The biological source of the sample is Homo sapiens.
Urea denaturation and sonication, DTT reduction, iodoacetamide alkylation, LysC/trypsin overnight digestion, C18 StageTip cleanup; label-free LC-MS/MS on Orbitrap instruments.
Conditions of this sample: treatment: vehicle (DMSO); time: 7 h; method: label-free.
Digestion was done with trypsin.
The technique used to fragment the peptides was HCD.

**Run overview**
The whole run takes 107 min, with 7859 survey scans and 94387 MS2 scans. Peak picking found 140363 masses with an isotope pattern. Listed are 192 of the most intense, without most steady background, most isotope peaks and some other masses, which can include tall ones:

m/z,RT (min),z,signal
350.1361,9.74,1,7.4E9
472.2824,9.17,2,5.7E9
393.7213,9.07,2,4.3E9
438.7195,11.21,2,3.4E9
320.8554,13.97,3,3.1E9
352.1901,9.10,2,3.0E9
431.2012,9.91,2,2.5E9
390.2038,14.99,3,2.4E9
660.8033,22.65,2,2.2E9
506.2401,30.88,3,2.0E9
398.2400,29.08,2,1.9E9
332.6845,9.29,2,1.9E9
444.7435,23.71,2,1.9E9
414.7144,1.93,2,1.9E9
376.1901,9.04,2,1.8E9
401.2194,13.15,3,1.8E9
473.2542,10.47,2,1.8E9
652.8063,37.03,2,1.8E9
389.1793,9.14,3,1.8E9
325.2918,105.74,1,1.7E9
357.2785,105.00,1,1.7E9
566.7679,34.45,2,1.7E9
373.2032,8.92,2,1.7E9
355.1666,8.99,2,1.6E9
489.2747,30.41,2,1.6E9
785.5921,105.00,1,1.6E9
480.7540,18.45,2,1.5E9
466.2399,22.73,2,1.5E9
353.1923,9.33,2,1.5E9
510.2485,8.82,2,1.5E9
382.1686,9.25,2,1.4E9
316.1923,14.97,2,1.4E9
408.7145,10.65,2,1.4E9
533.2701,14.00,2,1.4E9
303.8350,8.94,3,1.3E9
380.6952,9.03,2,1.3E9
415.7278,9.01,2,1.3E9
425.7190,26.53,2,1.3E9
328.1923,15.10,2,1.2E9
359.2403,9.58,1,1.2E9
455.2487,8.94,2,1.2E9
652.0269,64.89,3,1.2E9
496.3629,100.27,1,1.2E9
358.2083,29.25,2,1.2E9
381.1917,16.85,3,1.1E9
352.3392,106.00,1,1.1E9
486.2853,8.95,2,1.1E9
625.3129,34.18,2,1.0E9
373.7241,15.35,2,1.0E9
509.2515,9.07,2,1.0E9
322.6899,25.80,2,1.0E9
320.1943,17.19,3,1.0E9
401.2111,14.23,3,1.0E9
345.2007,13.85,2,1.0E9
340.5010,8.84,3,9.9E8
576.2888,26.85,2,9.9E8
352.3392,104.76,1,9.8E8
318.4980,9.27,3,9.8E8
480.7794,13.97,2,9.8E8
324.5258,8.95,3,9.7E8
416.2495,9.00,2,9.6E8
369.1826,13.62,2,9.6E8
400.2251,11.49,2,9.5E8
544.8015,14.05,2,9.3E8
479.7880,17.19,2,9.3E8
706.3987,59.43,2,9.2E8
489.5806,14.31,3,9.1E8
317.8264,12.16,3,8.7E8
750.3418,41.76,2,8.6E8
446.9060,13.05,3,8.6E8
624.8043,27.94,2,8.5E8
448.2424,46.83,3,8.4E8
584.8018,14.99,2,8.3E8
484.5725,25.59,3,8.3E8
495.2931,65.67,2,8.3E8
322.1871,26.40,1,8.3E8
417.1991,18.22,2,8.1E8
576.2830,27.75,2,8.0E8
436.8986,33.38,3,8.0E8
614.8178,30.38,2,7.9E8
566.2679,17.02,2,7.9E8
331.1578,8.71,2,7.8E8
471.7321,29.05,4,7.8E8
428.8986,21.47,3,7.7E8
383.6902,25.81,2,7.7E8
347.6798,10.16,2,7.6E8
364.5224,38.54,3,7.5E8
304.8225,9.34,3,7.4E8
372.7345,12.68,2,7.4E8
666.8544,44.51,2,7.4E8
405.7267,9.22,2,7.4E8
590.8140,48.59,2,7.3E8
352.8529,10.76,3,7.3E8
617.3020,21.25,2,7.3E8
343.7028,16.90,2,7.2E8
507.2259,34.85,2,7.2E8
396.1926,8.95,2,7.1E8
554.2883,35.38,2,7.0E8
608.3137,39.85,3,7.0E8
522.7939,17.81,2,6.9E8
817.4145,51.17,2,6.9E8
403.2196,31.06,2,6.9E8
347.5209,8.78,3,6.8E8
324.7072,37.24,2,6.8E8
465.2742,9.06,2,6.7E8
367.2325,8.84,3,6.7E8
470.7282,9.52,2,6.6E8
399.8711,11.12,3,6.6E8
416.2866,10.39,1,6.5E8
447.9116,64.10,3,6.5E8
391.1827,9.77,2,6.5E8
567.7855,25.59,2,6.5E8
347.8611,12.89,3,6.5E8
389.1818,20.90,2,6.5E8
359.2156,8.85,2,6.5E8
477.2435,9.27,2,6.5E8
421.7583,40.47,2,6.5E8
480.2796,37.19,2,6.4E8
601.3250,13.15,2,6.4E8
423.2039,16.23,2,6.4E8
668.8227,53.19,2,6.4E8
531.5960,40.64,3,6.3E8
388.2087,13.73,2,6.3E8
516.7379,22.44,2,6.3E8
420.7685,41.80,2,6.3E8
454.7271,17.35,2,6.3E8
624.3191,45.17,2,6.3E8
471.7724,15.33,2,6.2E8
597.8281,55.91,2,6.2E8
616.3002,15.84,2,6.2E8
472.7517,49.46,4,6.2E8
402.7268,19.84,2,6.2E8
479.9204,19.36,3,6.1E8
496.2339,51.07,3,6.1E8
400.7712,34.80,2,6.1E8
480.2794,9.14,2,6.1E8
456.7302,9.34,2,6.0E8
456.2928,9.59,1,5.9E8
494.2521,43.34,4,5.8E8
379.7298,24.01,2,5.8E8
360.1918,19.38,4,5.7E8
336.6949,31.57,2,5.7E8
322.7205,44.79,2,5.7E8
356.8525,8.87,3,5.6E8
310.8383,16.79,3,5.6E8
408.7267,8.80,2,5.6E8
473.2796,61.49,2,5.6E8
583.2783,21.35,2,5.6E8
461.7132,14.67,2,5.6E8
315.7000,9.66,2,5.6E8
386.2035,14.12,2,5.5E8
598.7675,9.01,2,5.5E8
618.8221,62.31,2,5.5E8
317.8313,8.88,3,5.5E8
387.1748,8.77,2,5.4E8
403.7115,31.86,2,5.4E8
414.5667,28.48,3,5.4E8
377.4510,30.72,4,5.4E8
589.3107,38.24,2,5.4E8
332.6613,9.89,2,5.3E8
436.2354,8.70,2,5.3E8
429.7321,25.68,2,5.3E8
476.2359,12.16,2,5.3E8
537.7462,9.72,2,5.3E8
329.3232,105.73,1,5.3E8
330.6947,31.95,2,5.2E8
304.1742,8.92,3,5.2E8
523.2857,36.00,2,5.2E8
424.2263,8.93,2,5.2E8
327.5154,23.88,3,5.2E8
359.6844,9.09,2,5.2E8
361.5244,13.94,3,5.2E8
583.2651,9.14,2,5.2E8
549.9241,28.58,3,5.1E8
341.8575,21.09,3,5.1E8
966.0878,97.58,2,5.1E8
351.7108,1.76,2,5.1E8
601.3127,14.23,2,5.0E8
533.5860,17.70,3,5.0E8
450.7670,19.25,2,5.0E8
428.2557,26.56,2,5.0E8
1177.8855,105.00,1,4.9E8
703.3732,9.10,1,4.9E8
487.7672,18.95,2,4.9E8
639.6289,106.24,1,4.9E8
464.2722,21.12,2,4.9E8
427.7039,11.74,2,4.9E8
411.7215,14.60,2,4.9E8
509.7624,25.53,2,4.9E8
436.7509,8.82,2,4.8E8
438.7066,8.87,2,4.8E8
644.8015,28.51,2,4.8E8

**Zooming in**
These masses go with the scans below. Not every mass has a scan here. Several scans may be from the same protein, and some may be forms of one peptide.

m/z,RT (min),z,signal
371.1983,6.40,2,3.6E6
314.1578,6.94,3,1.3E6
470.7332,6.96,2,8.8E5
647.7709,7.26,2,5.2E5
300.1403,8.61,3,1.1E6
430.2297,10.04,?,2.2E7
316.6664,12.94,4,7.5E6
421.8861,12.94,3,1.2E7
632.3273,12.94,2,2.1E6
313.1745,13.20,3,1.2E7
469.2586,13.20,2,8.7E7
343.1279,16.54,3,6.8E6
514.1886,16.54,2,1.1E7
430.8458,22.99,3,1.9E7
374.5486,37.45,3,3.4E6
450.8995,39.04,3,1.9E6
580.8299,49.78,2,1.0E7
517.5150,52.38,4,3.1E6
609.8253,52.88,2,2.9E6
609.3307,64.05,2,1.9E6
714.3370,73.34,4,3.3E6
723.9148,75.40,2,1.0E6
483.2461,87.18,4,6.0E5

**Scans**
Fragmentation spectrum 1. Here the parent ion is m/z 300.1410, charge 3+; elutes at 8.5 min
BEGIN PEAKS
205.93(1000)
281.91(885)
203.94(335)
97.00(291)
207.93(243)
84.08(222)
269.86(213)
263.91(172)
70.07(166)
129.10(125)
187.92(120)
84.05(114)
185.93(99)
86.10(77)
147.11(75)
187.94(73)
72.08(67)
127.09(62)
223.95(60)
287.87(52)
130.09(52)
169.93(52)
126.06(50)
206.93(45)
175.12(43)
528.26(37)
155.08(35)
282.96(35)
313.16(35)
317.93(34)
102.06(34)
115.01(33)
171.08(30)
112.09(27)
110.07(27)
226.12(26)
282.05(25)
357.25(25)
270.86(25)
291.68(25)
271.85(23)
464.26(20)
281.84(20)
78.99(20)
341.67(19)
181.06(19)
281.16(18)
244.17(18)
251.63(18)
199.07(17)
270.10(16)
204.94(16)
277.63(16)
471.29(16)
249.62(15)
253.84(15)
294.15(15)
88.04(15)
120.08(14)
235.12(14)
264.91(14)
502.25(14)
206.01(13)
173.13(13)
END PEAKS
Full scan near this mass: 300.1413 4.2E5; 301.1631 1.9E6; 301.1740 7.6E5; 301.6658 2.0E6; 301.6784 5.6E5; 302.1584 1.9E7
Interpreted peaks:
m/z 147.11: y1 +K
m/z 294.15: y2 +M[+15.9949]
m/z 528.26: y4 +PH
m/z 313.16: y5^2 +P
m/z 341.67: y6^2 +G
m/z 129.10: y1-H2O
m/z 130.09: y1-NH3
m/z 464.26: y4-CH4SO
m/z 281.16: y5-CH4SO^2
m/z 199.07: b2-H2O
m/z 102.06: a1
m/z 70.07: imm P
m/z 84.05: imm E-H2O
m/z 84.08: imm K-NH3
m/z 110.07: imm H
Peptide candidates: {"ESGPPHM[+15.9949]K": "high, 90%"}
Source protein: Double-stranded RNA-binding protein Staufen homolog 1 (STAU1, O95793) (or a close relative)

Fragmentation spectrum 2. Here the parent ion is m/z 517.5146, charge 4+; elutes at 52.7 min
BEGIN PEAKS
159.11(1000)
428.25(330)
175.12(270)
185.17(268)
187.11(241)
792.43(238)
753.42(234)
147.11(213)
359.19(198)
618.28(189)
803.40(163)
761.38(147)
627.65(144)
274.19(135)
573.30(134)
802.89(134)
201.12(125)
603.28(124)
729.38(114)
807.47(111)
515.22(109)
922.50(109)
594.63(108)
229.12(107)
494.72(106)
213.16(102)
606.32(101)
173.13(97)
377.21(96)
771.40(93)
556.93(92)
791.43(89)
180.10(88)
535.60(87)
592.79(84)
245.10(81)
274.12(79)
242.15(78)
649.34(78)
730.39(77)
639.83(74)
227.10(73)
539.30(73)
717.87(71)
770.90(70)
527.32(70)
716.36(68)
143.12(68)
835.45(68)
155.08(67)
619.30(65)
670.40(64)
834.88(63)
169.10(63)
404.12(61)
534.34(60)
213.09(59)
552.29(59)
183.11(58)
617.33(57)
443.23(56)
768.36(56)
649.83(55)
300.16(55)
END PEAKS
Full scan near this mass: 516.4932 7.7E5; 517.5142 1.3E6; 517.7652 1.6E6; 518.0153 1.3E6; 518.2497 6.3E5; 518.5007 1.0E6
Interpreted peaks:
m/z 147.11: y1 +K
m/z 359.19: y3 +PD
m/z 180.10: y3^2
m/z 603.28: y5 +PM[+15.9949]
m/z 592.79: y11^2
m/z 649.34: y12^2 +L
m/z 717.87: y13^2 +H
m/z 761.38: y14^2 +S
m/z 556.93: y15^3 +M[+15.9949]
m/z 594.63: y16^3 +L
m/z 627.65: y17^3 +V
m/z 187.11: b2 +SV
m/z 729.38: y14-CH4SO^2
m/z 169.10: b2-H2O
m/z 159.11: a2
Peptide candidates: {"SVVLM[+15.9949]SHLGRPDGVPM[+15.9949]PDK": "very high, 99%"}
Source protein: Phosphoglycerate kinase 1 (PGK1, P00558)

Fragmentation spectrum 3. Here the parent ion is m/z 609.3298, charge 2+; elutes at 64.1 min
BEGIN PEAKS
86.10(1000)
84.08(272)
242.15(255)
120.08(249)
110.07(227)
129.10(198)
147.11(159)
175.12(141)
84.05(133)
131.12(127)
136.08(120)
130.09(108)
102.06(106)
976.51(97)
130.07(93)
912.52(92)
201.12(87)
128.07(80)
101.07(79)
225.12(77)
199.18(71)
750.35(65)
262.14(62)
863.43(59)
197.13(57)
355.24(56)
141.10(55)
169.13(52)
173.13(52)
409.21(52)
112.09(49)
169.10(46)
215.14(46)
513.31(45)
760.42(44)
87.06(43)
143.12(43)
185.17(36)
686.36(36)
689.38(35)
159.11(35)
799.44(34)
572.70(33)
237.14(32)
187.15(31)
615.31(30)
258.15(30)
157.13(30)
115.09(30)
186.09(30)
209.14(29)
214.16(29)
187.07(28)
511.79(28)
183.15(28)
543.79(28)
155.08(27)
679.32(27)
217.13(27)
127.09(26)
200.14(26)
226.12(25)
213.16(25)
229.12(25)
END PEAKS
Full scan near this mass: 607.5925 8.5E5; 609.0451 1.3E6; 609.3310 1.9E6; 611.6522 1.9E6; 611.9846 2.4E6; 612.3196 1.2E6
Interpreted peaks:
m/z 147.11: y1 +K
m/z 262.14: y2 +D
m/z 750.35: y6
m/z 863.43: y7 +I
m/z 976.51: y8 +L
m/z 242.15: b2 +IQ
m/z 355.24: b3 +L
m/z 129.10: y1-H2O
m/z 130.09: y1-NH3
m/z 799.44: y7-CH4SO
m/z 912.52: y8-CH4SO
m/z 543.79: y9-H2O^2
m/z 225.12: b2-NH3
m/z 214.16: a2
m/z 84.05: imm Q-NH3
m/z 84.08: imm K-NH3
m/z 86.10: imm L/I
m/z 87.06: imm N
m/z 101.07: imm Q
Peptide candidates: {"IQLINNM[+15.9949]LDK": "very high, 99%"}
Source protein: Phosphoglycerate kinase 1 (PGK1, P00558)

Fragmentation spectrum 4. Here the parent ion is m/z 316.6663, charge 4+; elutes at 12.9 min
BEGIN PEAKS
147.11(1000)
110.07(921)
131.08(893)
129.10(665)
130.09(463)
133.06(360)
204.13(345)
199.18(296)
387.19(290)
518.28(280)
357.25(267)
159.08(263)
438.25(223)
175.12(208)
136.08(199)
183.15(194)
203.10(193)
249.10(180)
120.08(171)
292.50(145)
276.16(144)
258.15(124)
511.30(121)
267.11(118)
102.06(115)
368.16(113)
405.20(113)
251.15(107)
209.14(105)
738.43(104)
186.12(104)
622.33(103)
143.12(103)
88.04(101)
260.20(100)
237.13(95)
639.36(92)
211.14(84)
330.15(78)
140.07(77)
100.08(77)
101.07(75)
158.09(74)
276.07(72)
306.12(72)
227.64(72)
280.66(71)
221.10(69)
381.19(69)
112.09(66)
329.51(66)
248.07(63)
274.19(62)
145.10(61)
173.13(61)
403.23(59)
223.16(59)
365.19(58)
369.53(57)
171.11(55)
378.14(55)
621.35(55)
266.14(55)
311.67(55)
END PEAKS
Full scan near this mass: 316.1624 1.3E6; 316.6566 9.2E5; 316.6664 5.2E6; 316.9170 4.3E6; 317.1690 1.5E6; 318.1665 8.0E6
Interpreted peaks:
m/z 147.11: y1 +K
m/z 204.13: y2 +G
m/z 227.64: y4^2 +HL
m/z 511.30: y5 +G
m/z 639.36: y6 +Q
m/z 738.43: y7 +V
m/z 438.25: y8^2 +H
m/z 292.50: y8^3
m/z 159.08: b2 +SA
m/z 129.10: y1-H2O
m/z 130.09: y1-NH3
m/z 186.12: y2-H2O
m/z 622.33: y6-NH3
m/z 311.67: y6-NH3^2
m/z 131.08: a2
m/z 143.12: LG-CO internal
m/z 171.11: LG internal
m/z 209.14: HV-CO internal
m/z 223.16: HL-CO internal
m/z 237.13: HV internal
m/z 249.10: EH-H2O internal
m/z 251.15: HL internal
m/z 267.11: EH internal
m/z 365.19: HVQ internal
m/z 368.16: TEH internal
m/z 101.07: imm Q
m/z 102.06: imm E
m/z 110.07: imm H
Peptide candidates: {"SATEHVQGHLGK": "very high, 99%"}
Source protein: Beta-adrenergic receptor kinase 1 (GRK2, P25098)

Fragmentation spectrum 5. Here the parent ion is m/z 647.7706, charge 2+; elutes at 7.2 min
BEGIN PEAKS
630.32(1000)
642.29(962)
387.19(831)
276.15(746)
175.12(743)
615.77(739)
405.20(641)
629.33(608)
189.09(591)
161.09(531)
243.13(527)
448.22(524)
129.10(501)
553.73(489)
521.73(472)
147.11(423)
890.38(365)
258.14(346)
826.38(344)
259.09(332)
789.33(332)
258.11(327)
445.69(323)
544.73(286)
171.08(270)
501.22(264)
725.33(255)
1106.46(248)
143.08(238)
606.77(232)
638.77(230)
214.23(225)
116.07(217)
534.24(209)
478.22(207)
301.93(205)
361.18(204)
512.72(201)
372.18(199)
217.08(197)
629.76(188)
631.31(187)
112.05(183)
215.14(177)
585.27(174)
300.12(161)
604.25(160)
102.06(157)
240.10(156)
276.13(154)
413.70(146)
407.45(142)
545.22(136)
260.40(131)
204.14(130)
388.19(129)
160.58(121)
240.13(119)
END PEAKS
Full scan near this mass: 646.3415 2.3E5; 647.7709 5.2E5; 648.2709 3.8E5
Interpreted peaks:
m/z 175.12: y1 +R
m/z 361.18: y3 +AD
m/z 448.22: y4 +S
m/z 585.27: y5 +H
m/z 642.29: y6 +G
m/z 789.33: y7 +M[+15.9949]
m/z 890.38: y8 +T
m/z 445.69: y8^2
m/z 1106.46: y10 +SE
m/z 553.73: y10^2
m/z 604.25: y11^2 +T
m/z 189.09: b2 +ST
m/z 725.33: y7-CH4SO
m/z 826.38: y8-CH4SO
m/z 521.73: y10-CH4SO^2
m/z 544.73: y10-H2O^2
m/z 545.22: y10-NH3^2
m/z 171.08: b2-H2O
m/z 258.11: b3-H2O
m/z 161.09: a2
m/z 615.77: prec-CH4SO^2
m/z 638.77: prec-H2O^2
m/z 102.06: imm E
Peptide candidates: {"STSETM[+15.9949]GHSADR": "very high, 99%"}
Source protein: Trifunctional enzyme subunit beta, mitochondrial (HADHB, P55084)

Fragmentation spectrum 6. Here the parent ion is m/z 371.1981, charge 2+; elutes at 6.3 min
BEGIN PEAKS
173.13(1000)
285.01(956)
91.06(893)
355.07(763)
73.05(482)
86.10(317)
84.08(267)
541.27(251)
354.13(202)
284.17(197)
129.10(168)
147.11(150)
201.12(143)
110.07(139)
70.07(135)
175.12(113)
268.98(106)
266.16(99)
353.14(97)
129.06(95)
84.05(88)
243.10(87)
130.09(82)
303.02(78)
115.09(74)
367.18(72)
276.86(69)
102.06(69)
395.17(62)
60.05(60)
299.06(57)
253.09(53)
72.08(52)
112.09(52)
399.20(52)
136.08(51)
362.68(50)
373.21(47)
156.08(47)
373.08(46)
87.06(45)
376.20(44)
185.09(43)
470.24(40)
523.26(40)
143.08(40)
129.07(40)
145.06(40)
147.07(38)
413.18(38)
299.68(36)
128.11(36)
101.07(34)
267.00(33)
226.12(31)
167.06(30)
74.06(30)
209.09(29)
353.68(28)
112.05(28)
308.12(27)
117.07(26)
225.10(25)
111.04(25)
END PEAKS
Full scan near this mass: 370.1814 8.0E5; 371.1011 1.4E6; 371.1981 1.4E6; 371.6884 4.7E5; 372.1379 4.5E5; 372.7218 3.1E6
Interpreted peaks:
m/z 147.11: y1 +K
m/z 284.17: y2 +H
m/z 399.20: y3 +D
m/z 470.24: y4 +A
m/z 541.27: y5 +A
m/z 201.12: b2 +SI
m/z 129.10: y1-H2O
m/z 130.09: y1-NH3
m/z 266.16: y2-H2O
m/z 523.26: y5-H2O
m/z 60.05: a1
m/z 173.13: a2
m/z 362.68: prec-NH3^2
m/z 395.17: AADH internal
m/z 84.08: imm K-NH3
m/z 86.10: imm L/I
m/z 110.07: imm H
Peptide candidates: {"SIAADHK": "very high, 99%"}
Source protein: Nucleoporin SEH1 (SEH1L, Q96EE3)

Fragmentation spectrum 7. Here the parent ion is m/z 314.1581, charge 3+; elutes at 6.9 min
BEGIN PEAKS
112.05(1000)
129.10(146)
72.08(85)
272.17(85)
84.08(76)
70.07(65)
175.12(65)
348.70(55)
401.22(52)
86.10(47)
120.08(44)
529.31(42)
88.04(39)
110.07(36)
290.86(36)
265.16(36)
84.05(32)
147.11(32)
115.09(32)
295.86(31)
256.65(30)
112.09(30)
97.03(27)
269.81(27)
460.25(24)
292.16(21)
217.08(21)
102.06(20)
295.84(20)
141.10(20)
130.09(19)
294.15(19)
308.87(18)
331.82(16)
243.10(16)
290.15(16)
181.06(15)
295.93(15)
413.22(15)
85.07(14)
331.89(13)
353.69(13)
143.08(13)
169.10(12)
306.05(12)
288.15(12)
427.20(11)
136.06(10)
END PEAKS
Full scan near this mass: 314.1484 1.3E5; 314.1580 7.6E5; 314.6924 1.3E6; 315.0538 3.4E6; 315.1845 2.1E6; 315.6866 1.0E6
Interpreted peaks:
m/z 175.12: y1 +R
m/z 290.15: y2 +D
m/z 427.20: y3 +H
m/z 292.16: y4^2 +R
m/z 348.70: y5^2 +I
m/z 413.22: y6^2 +E
m/z 88.04: a1
m/z 217.08: a2
m/z 84.05: imm E-H2O
m/z 86.10: imm L/I
m/z 102.06: imm E
m/z 110.07: imm H
m/z 112.09: imm R-NH3
Peptide candidates: {"DEIRHDR": "high, 90%"}
Source protein: SNW domain-containing protein 1 (SNW1, Q13573)

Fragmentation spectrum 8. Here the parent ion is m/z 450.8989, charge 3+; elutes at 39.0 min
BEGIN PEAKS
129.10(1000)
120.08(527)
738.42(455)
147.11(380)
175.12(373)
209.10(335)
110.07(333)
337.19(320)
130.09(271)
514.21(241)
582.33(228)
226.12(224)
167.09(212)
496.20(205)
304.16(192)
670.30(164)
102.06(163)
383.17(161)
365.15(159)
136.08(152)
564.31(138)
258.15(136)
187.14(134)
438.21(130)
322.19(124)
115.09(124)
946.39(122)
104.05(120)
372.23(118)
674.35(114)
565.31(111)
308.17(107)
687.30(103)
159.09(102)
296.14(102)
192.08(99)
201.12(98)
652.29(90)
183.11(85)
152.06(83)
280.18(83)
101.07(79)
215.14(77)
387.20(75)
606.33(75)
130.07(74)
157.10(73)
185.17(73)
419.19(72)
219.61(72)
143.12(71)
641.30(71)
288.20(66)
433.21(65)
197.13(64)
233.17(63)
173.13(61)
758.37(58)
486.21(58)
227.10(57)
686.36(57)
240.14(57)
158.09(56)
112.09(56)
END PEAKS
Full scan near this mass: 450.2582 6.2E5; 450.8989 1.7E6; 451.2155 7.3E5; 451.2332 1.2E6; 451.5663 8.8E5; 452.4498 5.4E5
Interpreted peaks:
m/z 147.11: y1 +K
m/z 258.15: y2 +Q[-17.0265]
m/z 582.33: y5 +NLP
m/z 738.42: y7 +GV
m/z 209.10: b2 +AH
m/z 296.14: b3 +S
m/z 383.17: b4 +S
m/z 514.21: b5 +M
m/z 670.30: b7 +VG
m/z 129.10: y1-H2O
m/z 130.09: y1-NH3
m/z 240.14: y2-H2O
m/z 337.19: y3-H2O
m/z 496.20: b5-H2O
m/z 652.29: b7-H2O
m/z 486.21: a5
m/z 104.05: imm M
m/z 110.07: imm H
Peptide candidates: {"AHSSMVGVNLPQ[-17.0265]K": "low, 40%", "AHSSMVGVN[-17.0265]LPQK": "very low, 35%"}
Source protein: Phosphoglycerate kinase 1 (PGK1, P00558), if the peptide is right

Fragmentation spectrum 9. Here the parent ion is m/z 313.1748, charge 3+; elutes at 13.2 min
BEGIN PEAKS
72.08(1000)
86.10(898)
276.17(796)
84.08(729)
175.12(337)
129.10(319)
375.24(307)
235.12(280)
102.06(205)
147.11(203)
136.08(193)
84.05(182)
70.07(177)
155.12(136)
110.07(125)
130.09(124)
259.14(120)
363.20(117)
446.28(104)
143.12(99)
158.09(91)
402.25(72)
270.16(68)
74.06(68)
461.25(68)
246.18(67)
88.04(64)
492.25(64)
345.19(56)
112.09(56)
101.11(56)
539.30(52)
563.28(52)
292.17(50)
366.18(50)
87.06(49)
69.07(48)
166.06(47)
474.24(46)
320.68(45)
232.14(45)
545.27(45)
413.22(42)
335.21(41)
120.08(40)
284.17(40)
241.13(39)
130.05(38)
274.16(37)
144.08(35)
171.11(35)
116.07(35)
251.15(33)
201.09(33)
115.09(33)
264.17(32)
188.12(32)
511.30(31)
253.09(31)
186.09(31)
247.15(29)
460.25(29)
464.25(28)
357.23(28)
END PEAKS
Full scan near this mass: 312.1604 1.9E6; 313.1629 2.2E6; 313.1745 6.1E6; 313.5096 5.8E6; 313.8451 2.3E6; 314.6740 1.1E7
Interpreted peaks:
m/z 175.12: y1 +R
m/z 276.17: y2 +T
m/z 375.24: y3 +V
m/z 188.12: y3^2
m/z 446.28: y4 +A
m/z 292.17: b2 +KY
m/z 363.20: b3 +A
m/z 492.25: b4 +E
m/z 563.28: b5 +A
m/z 158.09: y1-NH3
m/z 259.14: y2-NH3
m/z 357.23: y3-H2O
m/z 274.16: b2-H2O
m/z 345.19: b3-H2O
m/z 474.24: b4-H2O
m/z 545.27: b5-H2O
m/z 101.11: a1
m/z 264.17: a2
m/z 335.21: a3
m/z 143.12: AV-CO internal
m/z 171.11: AV internal
m/z 201.09: AE internal
m/z 72.08: imm V
m/z 74.06: imm T
m/z 84.05: imm E-H2O
m/z 84.08: imm K-NH3
m/z 102.06: imm E
m/z 112.09: imm R-NH3
m/z 136.08: imm Y
Peptide candidates: {"KYAEAVTR": "very high, 99%"}
Source protein: Phosphoglycerate kinase 1 (PGK1, P00558)

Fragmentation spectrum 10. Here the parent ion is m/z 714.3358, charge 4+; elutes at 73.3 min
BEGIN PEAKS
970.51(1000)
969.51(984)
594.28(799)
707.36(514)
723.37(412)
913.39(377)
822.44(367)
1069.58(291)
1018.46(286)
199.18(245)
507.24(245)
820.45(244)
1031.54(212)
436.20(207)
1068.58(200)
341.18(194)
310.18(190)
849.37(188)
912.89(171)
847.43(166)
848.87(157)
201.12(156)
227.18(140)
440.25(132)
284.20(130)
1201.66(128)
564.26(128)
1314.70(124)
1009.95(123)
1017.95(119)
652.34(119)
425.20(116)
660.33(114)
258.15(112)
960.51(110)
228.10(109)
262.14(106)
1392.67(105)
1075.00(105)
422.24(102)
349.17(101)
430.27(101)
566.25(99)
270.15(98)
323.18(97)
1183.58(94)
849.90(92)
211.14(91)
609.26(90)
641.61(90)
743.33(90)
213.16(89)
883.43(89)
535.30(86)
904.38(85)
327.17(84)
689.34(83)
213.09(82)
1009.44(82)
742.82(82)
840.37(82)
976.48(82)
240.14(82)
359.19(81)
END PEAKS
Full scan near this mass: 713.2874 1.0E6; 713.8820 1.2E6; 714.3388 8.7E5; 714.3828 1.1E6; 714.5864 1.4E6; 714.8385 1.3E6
Interpreted peaks:
m/z 262.14: y2 +DK
m/z 349.17: y3 +S
m/z 436.20: y4 +S
m/z 507.24: y5 +A
m/z 594.28: y6 +S
m/z 707.36: y7 +I
m/z 820.45: y8 +I
m/z 211.14: b2 +LP
m/z 847.43: b9
m/z 976.48: b10 +E
m/z 912.89: b17^2
m/z 1017.95: b19^2 +PI
m/z 689.34: y7-H2O
m/z 904.38: b17-NH3^2
m/z 1009.44: b19-NH3^2
m/z 240.14: GSI-H2O internal
m/z 258.15: GSI internal
m/z 359.19: ISAS internal
m/z 1009.95: b19-NH3^2+i
m/z 1018.46: b19^2+i
Peptide candidates: {"LPGHAGSINEVAFHPDEPIIISASSDK with an iron(III) ion in place of three protons (+52.911 Da) (unlocalised)": "low, 40%"}
Source protein: U5 small nuclear ribonucleoprotein 40 kDa protein (SNRNP40, Q96DI7), if the peptide is right

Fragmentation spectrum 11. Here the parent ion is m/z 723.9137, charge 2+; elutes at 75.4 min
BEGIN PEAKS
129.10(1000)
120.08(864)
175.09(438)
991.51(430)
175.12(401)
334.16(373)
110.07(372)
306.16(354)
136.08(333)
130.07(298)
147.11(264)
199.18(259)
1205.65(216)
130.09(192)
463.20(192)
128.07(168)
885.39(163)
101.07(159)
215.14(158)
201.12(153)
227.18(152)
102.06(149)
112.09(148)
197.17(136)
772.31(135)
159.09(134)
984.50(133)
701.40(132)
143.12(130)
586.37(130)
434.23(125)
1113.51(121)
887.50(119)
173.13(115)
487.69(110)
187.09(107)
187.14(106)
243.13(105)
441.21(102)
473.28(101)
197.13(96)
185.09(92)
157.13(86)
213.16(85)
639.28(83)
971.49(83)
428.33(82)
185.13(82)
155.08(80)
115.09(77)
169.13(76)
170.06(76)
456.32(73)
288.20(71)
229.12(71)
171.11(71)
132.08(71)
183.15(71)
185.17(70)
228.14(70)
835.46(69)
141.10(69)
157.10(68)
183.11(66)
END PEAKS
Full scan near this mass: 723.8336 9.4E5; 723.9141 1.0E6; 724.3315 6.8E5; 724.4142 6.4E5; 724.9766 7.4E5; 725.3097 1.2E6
Interpreted peaks:
m/z 147.11: y1 +K
m/z 434.23: y4 +TAD
m/z 991.51: y9
m/z 1205.65: y11 +TL
m/z 456.32: b4
m/z 129.10: y1-H2O
m/z 130.09: y1-NH3
m/z 428.33: a4
m/z 120.08: imm F
Peptide candidates: {"KITLPVDFVTADK": "moderate, 65%"}
Source protein: Phosphoglycerate kinase 1 (PGK1, P00558), if the peptide is right

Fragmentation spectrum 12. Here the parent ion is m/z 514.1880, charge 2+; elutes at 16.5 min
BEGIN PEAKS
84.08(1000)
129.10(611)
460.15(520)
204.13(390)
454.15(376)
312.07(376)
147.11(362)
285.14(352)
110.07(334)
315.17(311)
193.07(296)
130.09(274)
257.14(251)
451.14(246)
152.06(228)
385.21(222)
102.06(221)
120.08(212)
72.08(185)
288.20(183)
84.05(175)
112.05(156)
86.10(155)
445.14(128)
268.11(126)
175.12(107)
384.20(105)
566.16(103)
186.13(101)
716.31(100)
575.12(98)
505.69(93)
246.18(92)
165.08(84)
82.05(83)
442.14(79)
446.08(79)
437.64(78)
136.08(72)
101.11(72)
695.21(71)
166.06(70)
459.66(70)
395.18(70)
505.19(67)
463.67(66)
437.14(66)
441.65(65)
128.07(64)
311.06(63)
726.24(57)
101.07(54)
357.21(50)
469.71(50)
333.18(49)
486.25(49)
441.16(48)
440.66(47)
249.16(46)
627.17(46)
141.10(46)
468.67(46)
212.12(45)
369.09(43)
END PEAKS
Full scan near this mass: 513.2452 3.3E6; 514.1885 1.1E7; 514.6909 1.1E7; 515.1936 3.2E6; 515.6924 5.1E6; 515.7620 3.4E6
Interpreted peaks:
m/z 147.11: y1 +K
m/z 204.13: y2 +G
m/z 333.18: y3 +E
m/z 440.66: y7^2
m/z 285.14: b2 +FH
m/z 384.20: b3 +V
m/z 566.16: b4 +E[+52.9115]
m/z 695.21: b5 +E
m/z 129.10: y1-H2O
m/z 130.09: y1-NH3
m/z 186.13: y2-H2O
m/z 315.17: y3-H2O
m/z 257.14: a2
m/z 505.19: prec-H2O^2
m/z 72.08: imm V
m/z 84.05: imm E-H2O
m/z 84.08: imm K-NH3
m/z 101.11: imm K
m/z 102.06: imm E
m/z 110.07: imm H
m/z 120.08: imm F
m/z 441.16: y7^2+i
Peptide candidates: {"FHVEEEGK with an iron(III) ion in place of three protons (+52.911 Da); the site is not settled": "high, 90%"}
Source protein: Phosphoglycerate kinase 1 (PGK1, P00558) (or a close relative)

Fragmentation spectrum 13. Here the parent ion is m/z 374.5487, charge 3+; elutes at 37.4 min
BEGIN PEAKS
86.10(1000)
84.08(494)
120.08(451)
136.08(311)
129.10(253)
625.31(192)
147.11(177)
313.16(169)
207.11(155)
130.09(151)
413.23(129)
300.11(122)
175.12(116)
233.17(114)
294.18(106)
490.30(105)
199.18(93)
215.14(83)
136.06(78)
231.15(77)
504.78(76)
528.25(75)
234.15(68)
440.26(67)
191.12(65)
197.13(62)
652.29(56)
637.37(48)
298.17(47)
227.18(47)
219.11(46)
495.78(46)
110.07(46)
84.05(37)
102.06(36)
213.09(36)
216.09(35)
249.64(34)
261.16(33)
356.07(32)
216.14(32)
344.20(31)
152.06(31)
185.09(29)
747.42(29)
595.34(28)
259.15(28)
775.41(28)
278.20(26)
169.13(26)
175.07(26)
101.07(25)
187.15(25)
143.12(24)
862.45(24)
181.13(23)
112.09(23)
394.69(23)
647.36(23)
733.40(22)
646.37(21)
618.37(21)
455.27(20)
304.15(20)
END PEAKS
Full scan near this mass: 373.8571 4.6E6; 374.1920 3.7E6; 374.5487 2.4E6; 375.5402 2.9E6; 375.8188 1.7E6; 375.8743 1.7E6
Interpreted peaks:
m/z 147.11: y1 +K
m/z 234.15: y2 +S
m/z 440.26: y8^2
m/z 504.78: y9^2 +E
m/z 775.41: b7
m/z 129.10: y1-H2O
m/z 130.09: y1-NH3
m/z 216.14: y2-H2O
m/z 495.78: y9-H2O^2
m/z 215.14: a2
m/z 747.42: a7
m/z 84.05: imm E-H2O
m/z 84.08: imm K-NH3
m/z 86.10: imm L/I
m/z 102.06: imm E
m/z 112.09: imm R-NH3
m/z 120.08: imm F
Peptide candidates: {"IEAFRASLSK": "very high, 99%"}
Source protein: Phosphoglycerate kinase 1 (PGK1, P00558) (or a close relative)

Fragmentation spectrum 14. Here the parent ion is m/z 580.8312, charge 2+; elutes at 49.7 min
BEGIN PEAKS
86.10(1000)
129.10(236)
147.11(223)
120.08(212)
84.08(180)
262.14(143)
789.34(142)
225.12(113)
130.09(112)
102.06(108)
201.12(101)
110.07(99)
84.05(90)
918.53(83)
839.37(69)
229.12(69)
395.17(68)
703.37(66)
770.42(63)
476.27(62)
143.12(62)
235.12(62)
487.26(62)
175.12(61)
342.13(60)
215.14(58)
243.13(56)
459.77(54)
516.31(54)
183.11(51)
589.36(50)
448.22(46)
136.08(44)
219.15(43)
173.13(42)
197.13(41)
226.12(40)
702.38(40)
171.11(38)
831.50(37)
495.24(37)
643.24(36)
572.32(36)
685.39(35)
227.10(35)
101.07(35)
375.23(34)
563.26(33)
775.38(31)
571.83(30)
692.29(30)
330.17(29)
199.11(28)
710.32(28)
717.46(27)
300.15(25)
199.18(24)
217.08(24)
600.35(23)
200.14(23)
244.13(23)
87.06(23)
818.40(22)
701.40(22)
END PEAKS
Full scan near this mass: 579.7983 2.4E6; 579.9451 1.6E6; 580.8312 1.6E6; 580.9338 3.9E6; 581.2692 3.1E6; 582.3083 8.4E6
Interpreted peaks:
m/z 147.11: y1 +K
m/z 262.14: y2 +D
m/z 375.23: y3 +L
m/z 476.27: y4 +T
m/z 589.36: y5 +L
m/z 717.46: y6 +K
m/z 831.50: y7 +N
m/z 918.53: y8 +S
m/z 459.77: y8^2
m/z 516.31: y9^2 +L
m/z 243.13: b2 +[+42.0106]-SL
m/z 330.17: b3 +S
m/z 685.39: b6 +NKL
m/z 129.10: y1-H2O
m/z 130.09: y1-NH3
m/z 244.13: y2-H2O
m/z 225.12: b2-H2O
m/z 102.06: a1
m/z 215.14: a2
m/z 571.83: prec-H2O^2
m/z 572.32: prec-NH3^2
m/z 173.13: LS-CO internal
m/z 183.11: LS-H2O internal
m/z 201.12: LS internal
m/z 229.12: LD internal
m/z 84.08: imm K-NH3
m/z 86.10: imm L/I
m/z 87.06: imm N
Peptide candidates: {"[+42.0106]-SLSNKLTLDK": "very high, 99%"}
Source protein: Phosphoglycerate kinase 1 (PGK1, P00558)

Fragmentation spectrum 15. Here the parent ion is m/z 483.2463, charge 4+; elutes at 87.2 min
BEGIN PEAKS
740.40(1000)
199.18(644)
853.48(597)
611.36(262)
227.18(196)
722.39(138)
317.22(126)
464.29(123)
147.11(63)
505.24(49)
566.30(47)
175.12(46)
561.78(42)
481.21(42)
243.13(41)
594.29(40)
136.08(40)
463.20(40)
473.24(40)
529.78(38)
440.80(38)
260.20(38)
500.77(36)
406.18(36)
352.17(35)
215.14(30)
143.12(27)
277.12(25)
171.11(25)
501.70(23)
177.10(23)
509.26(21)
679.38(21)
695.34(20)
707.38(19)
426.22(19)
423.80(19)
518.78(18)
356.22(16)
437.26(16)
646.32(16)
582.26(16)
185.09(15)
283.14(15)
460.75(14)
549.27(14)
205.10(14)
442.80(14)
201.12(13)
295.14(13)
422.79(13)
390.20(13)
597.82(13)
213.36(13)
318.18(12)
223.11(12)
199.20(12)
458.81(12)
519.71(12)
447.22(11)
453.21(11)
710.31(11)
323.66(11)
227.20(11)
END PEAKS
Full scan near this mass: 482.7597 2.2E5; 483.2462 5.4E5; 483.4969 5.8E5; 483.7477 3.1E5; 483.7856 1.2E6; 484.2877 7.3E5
Interpreted peaks:
m/z 175.12: y1 +R
m/z 426.22: y3 +HN
m/z 710.31: y5 +HM[+15.9949]
m/z 505.24: y8^2 +GLE
m/z 561.78: y9^2 +L
m/z 453.21: b4
m/z 582.26: b5 +E
m/z 695.34: b6 +I
m/z 509.26: y4-CH4SO
m/z 646.32: y5-CH4SO
m/z 473.24: y8-CH4SO^2
m/z 529.78: y9-CH4SO^2
m/z 283.14: a2
m/z 136.08: imm Y
Peptide candidates: {"FYAAEIILGLEHM[+15.9949]HNR": "high, 90%"}
Source protein: Beta-adrenergic receptor kinase 1 (GRK2, P25098)
Likely co-fragmented peptide: ILEFFGLK/2 at m/z 483.79, with y1 147.11, b2 227.18, y2 260.20, y3 317.22, b3 356.22, y4 464.29, y5 611.36, b6 707.38, y6 740.40, y7 853.48

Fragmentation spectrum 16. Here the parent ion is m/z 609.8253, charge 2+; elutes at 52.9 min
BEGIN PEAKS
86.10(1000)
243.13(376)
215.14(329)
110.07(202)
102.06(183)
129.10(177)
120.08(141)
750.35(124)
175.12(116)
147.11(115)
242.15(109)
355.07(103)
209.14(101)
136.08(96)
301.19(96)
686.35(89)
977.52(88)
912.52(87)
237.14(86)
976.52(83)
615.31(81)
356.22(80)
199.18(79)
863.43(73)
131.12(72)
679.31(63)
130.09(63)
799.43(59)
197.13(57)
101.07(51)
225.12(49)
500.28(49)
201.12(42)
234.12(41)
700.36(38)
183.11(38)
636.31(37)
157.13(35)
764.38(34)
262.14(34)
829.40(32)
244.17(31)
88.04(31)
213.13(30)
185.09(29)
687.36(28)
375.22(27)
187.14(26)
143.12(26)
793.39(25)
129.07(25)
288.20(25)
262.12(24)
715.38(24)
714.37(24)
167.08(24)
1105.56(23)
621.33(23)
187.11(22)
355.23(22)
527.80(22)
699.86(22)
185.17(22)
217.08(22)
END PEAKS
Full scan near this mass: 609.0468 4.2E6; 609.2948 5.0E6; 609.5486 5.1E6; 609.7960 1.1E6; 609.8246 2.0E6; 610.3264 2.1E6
Against scan 3, the neutral mass is about 0.99 Da heavier. The peaks in common include that scan's y1, y2, y6, y7 and y8.
Interpreted peaks:
m/z 147.11: y1 +K
m/z 262.14: y2 +D
m/z 375.22: y3 +L
m/z 636.31: y5 +NM[+15.9949]
m/z 750.35: y6 +N
m/z 863.43: y7 +I
m/z 976.52: y8 +L
m/z 1105.56: y9 +Q[+0.9840]
m/z 243.13: b2 +IQ[+0.9840]
m/z 356.22: b3 +L
m/z 129.10: y1-H2O
m/z 130.09: y1-NH3
m/z 686.35: y6-CH4SO
m/z 799.43: y7-CH4SO
m/z 912.52: y8-CH4SO
m/z 225.12: b2-H2O
m/z 215.14: a2
m/z 86.10: imm L/I
m/z 88.04: imm D
m/z 977.52: y8+i
Peptide candidates: {"IQ[+0.9840]LINNM[+15.9949]LDK": "very high, 99%"}
Source protein: Phosphoglycerate kinase 1 (PGK1, P00558)

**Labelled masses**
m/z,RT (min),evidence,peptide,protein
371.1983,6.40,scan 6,SIAADHK,SEH1L
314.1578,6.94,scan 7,DEIRHDR,SNW1
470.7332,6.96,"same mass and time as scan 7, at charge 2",DEIRHDR,SNW1
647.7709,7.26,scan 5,STSETM[+15.9949]GHSADR,HADHB
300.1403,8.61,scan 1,ESGPPHM[+15.9949]K,STAU1 (or a close relative)
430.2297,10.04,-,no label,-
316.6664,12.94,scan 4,SATEHVQGHLGK,GRK2
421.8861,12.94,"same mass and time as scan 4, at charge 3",SATEHVQGHLGK,GRK2
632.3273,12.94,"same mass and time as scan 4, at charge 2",SATEHVQGHLGK,GRK2
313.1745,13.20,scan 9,KYAEAVTR,PGK1
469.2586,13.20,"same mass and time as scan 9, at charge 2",KYAEAVTR,PGK1
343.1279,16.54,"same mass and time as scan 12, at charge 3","FHVEEEGK, carrying an iron(III) ion in place of three protons (+52.911 Da) at an undetermined site",PGK1 (or a close relative)
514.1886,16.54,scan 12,"FHVEEEGK plus an iron(III) ion in place of three protons (+52.911 Da), site not determined",PGK1 (or a close relative)
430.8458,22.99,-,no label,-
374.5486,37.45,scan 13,IEAFRASLSK,PGK1 (or a close relative)
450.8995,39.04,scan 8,AHSSMVGVNLPQ[-17.0265]K (only a guess),"PGK1, if the peptide is right"
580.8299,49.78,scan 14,[+42.0106]-SLSNKLTLDK,PGK1
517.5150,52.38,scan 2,SVVLM[+15.9949]SHLGRPDGVPM[+15.9949]PDK,PGK1
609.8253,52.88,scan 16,IQ[+0.9840]LINNM[+15.9949]LDK,PGK1
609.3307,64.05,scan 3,IQLINNM[+15.9949]LDK,PGK1
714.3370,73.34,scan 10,LPGHAGSINEVAFHPDEPIIISASSDK + an iron(III) ion in place of three protons (+52.911 Da) (site open) (only a guess),"SNRNP40, if the peptide is right"
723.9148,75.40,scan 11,KITLPVDFVTADK (uncertain),"PGK1, if the peptide is right"
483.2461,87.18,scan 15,FYAAEIILGLEHM[+15.9949]HNR,GRK2

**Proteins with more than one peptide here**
- Scans 2, 3, 9, 12, 13, 14 and 16: 6 peptides of Phosphoglycerate kinase 1 (PGK1, P00558). These scans cover residues 2-11, 57-75, 124-131, 147-156, 221-230 and 323-330 of its 417 residues. 2 of the peptides could also come from a close relative. Scans 8 and 11 may belong here too.
- Scans 4 and 15: 2 peptides of Beta-adrenergic receptor kinase 1 (GRK2, P25098). These scans cover residues 127-138 and 296-311 of its 689 residues.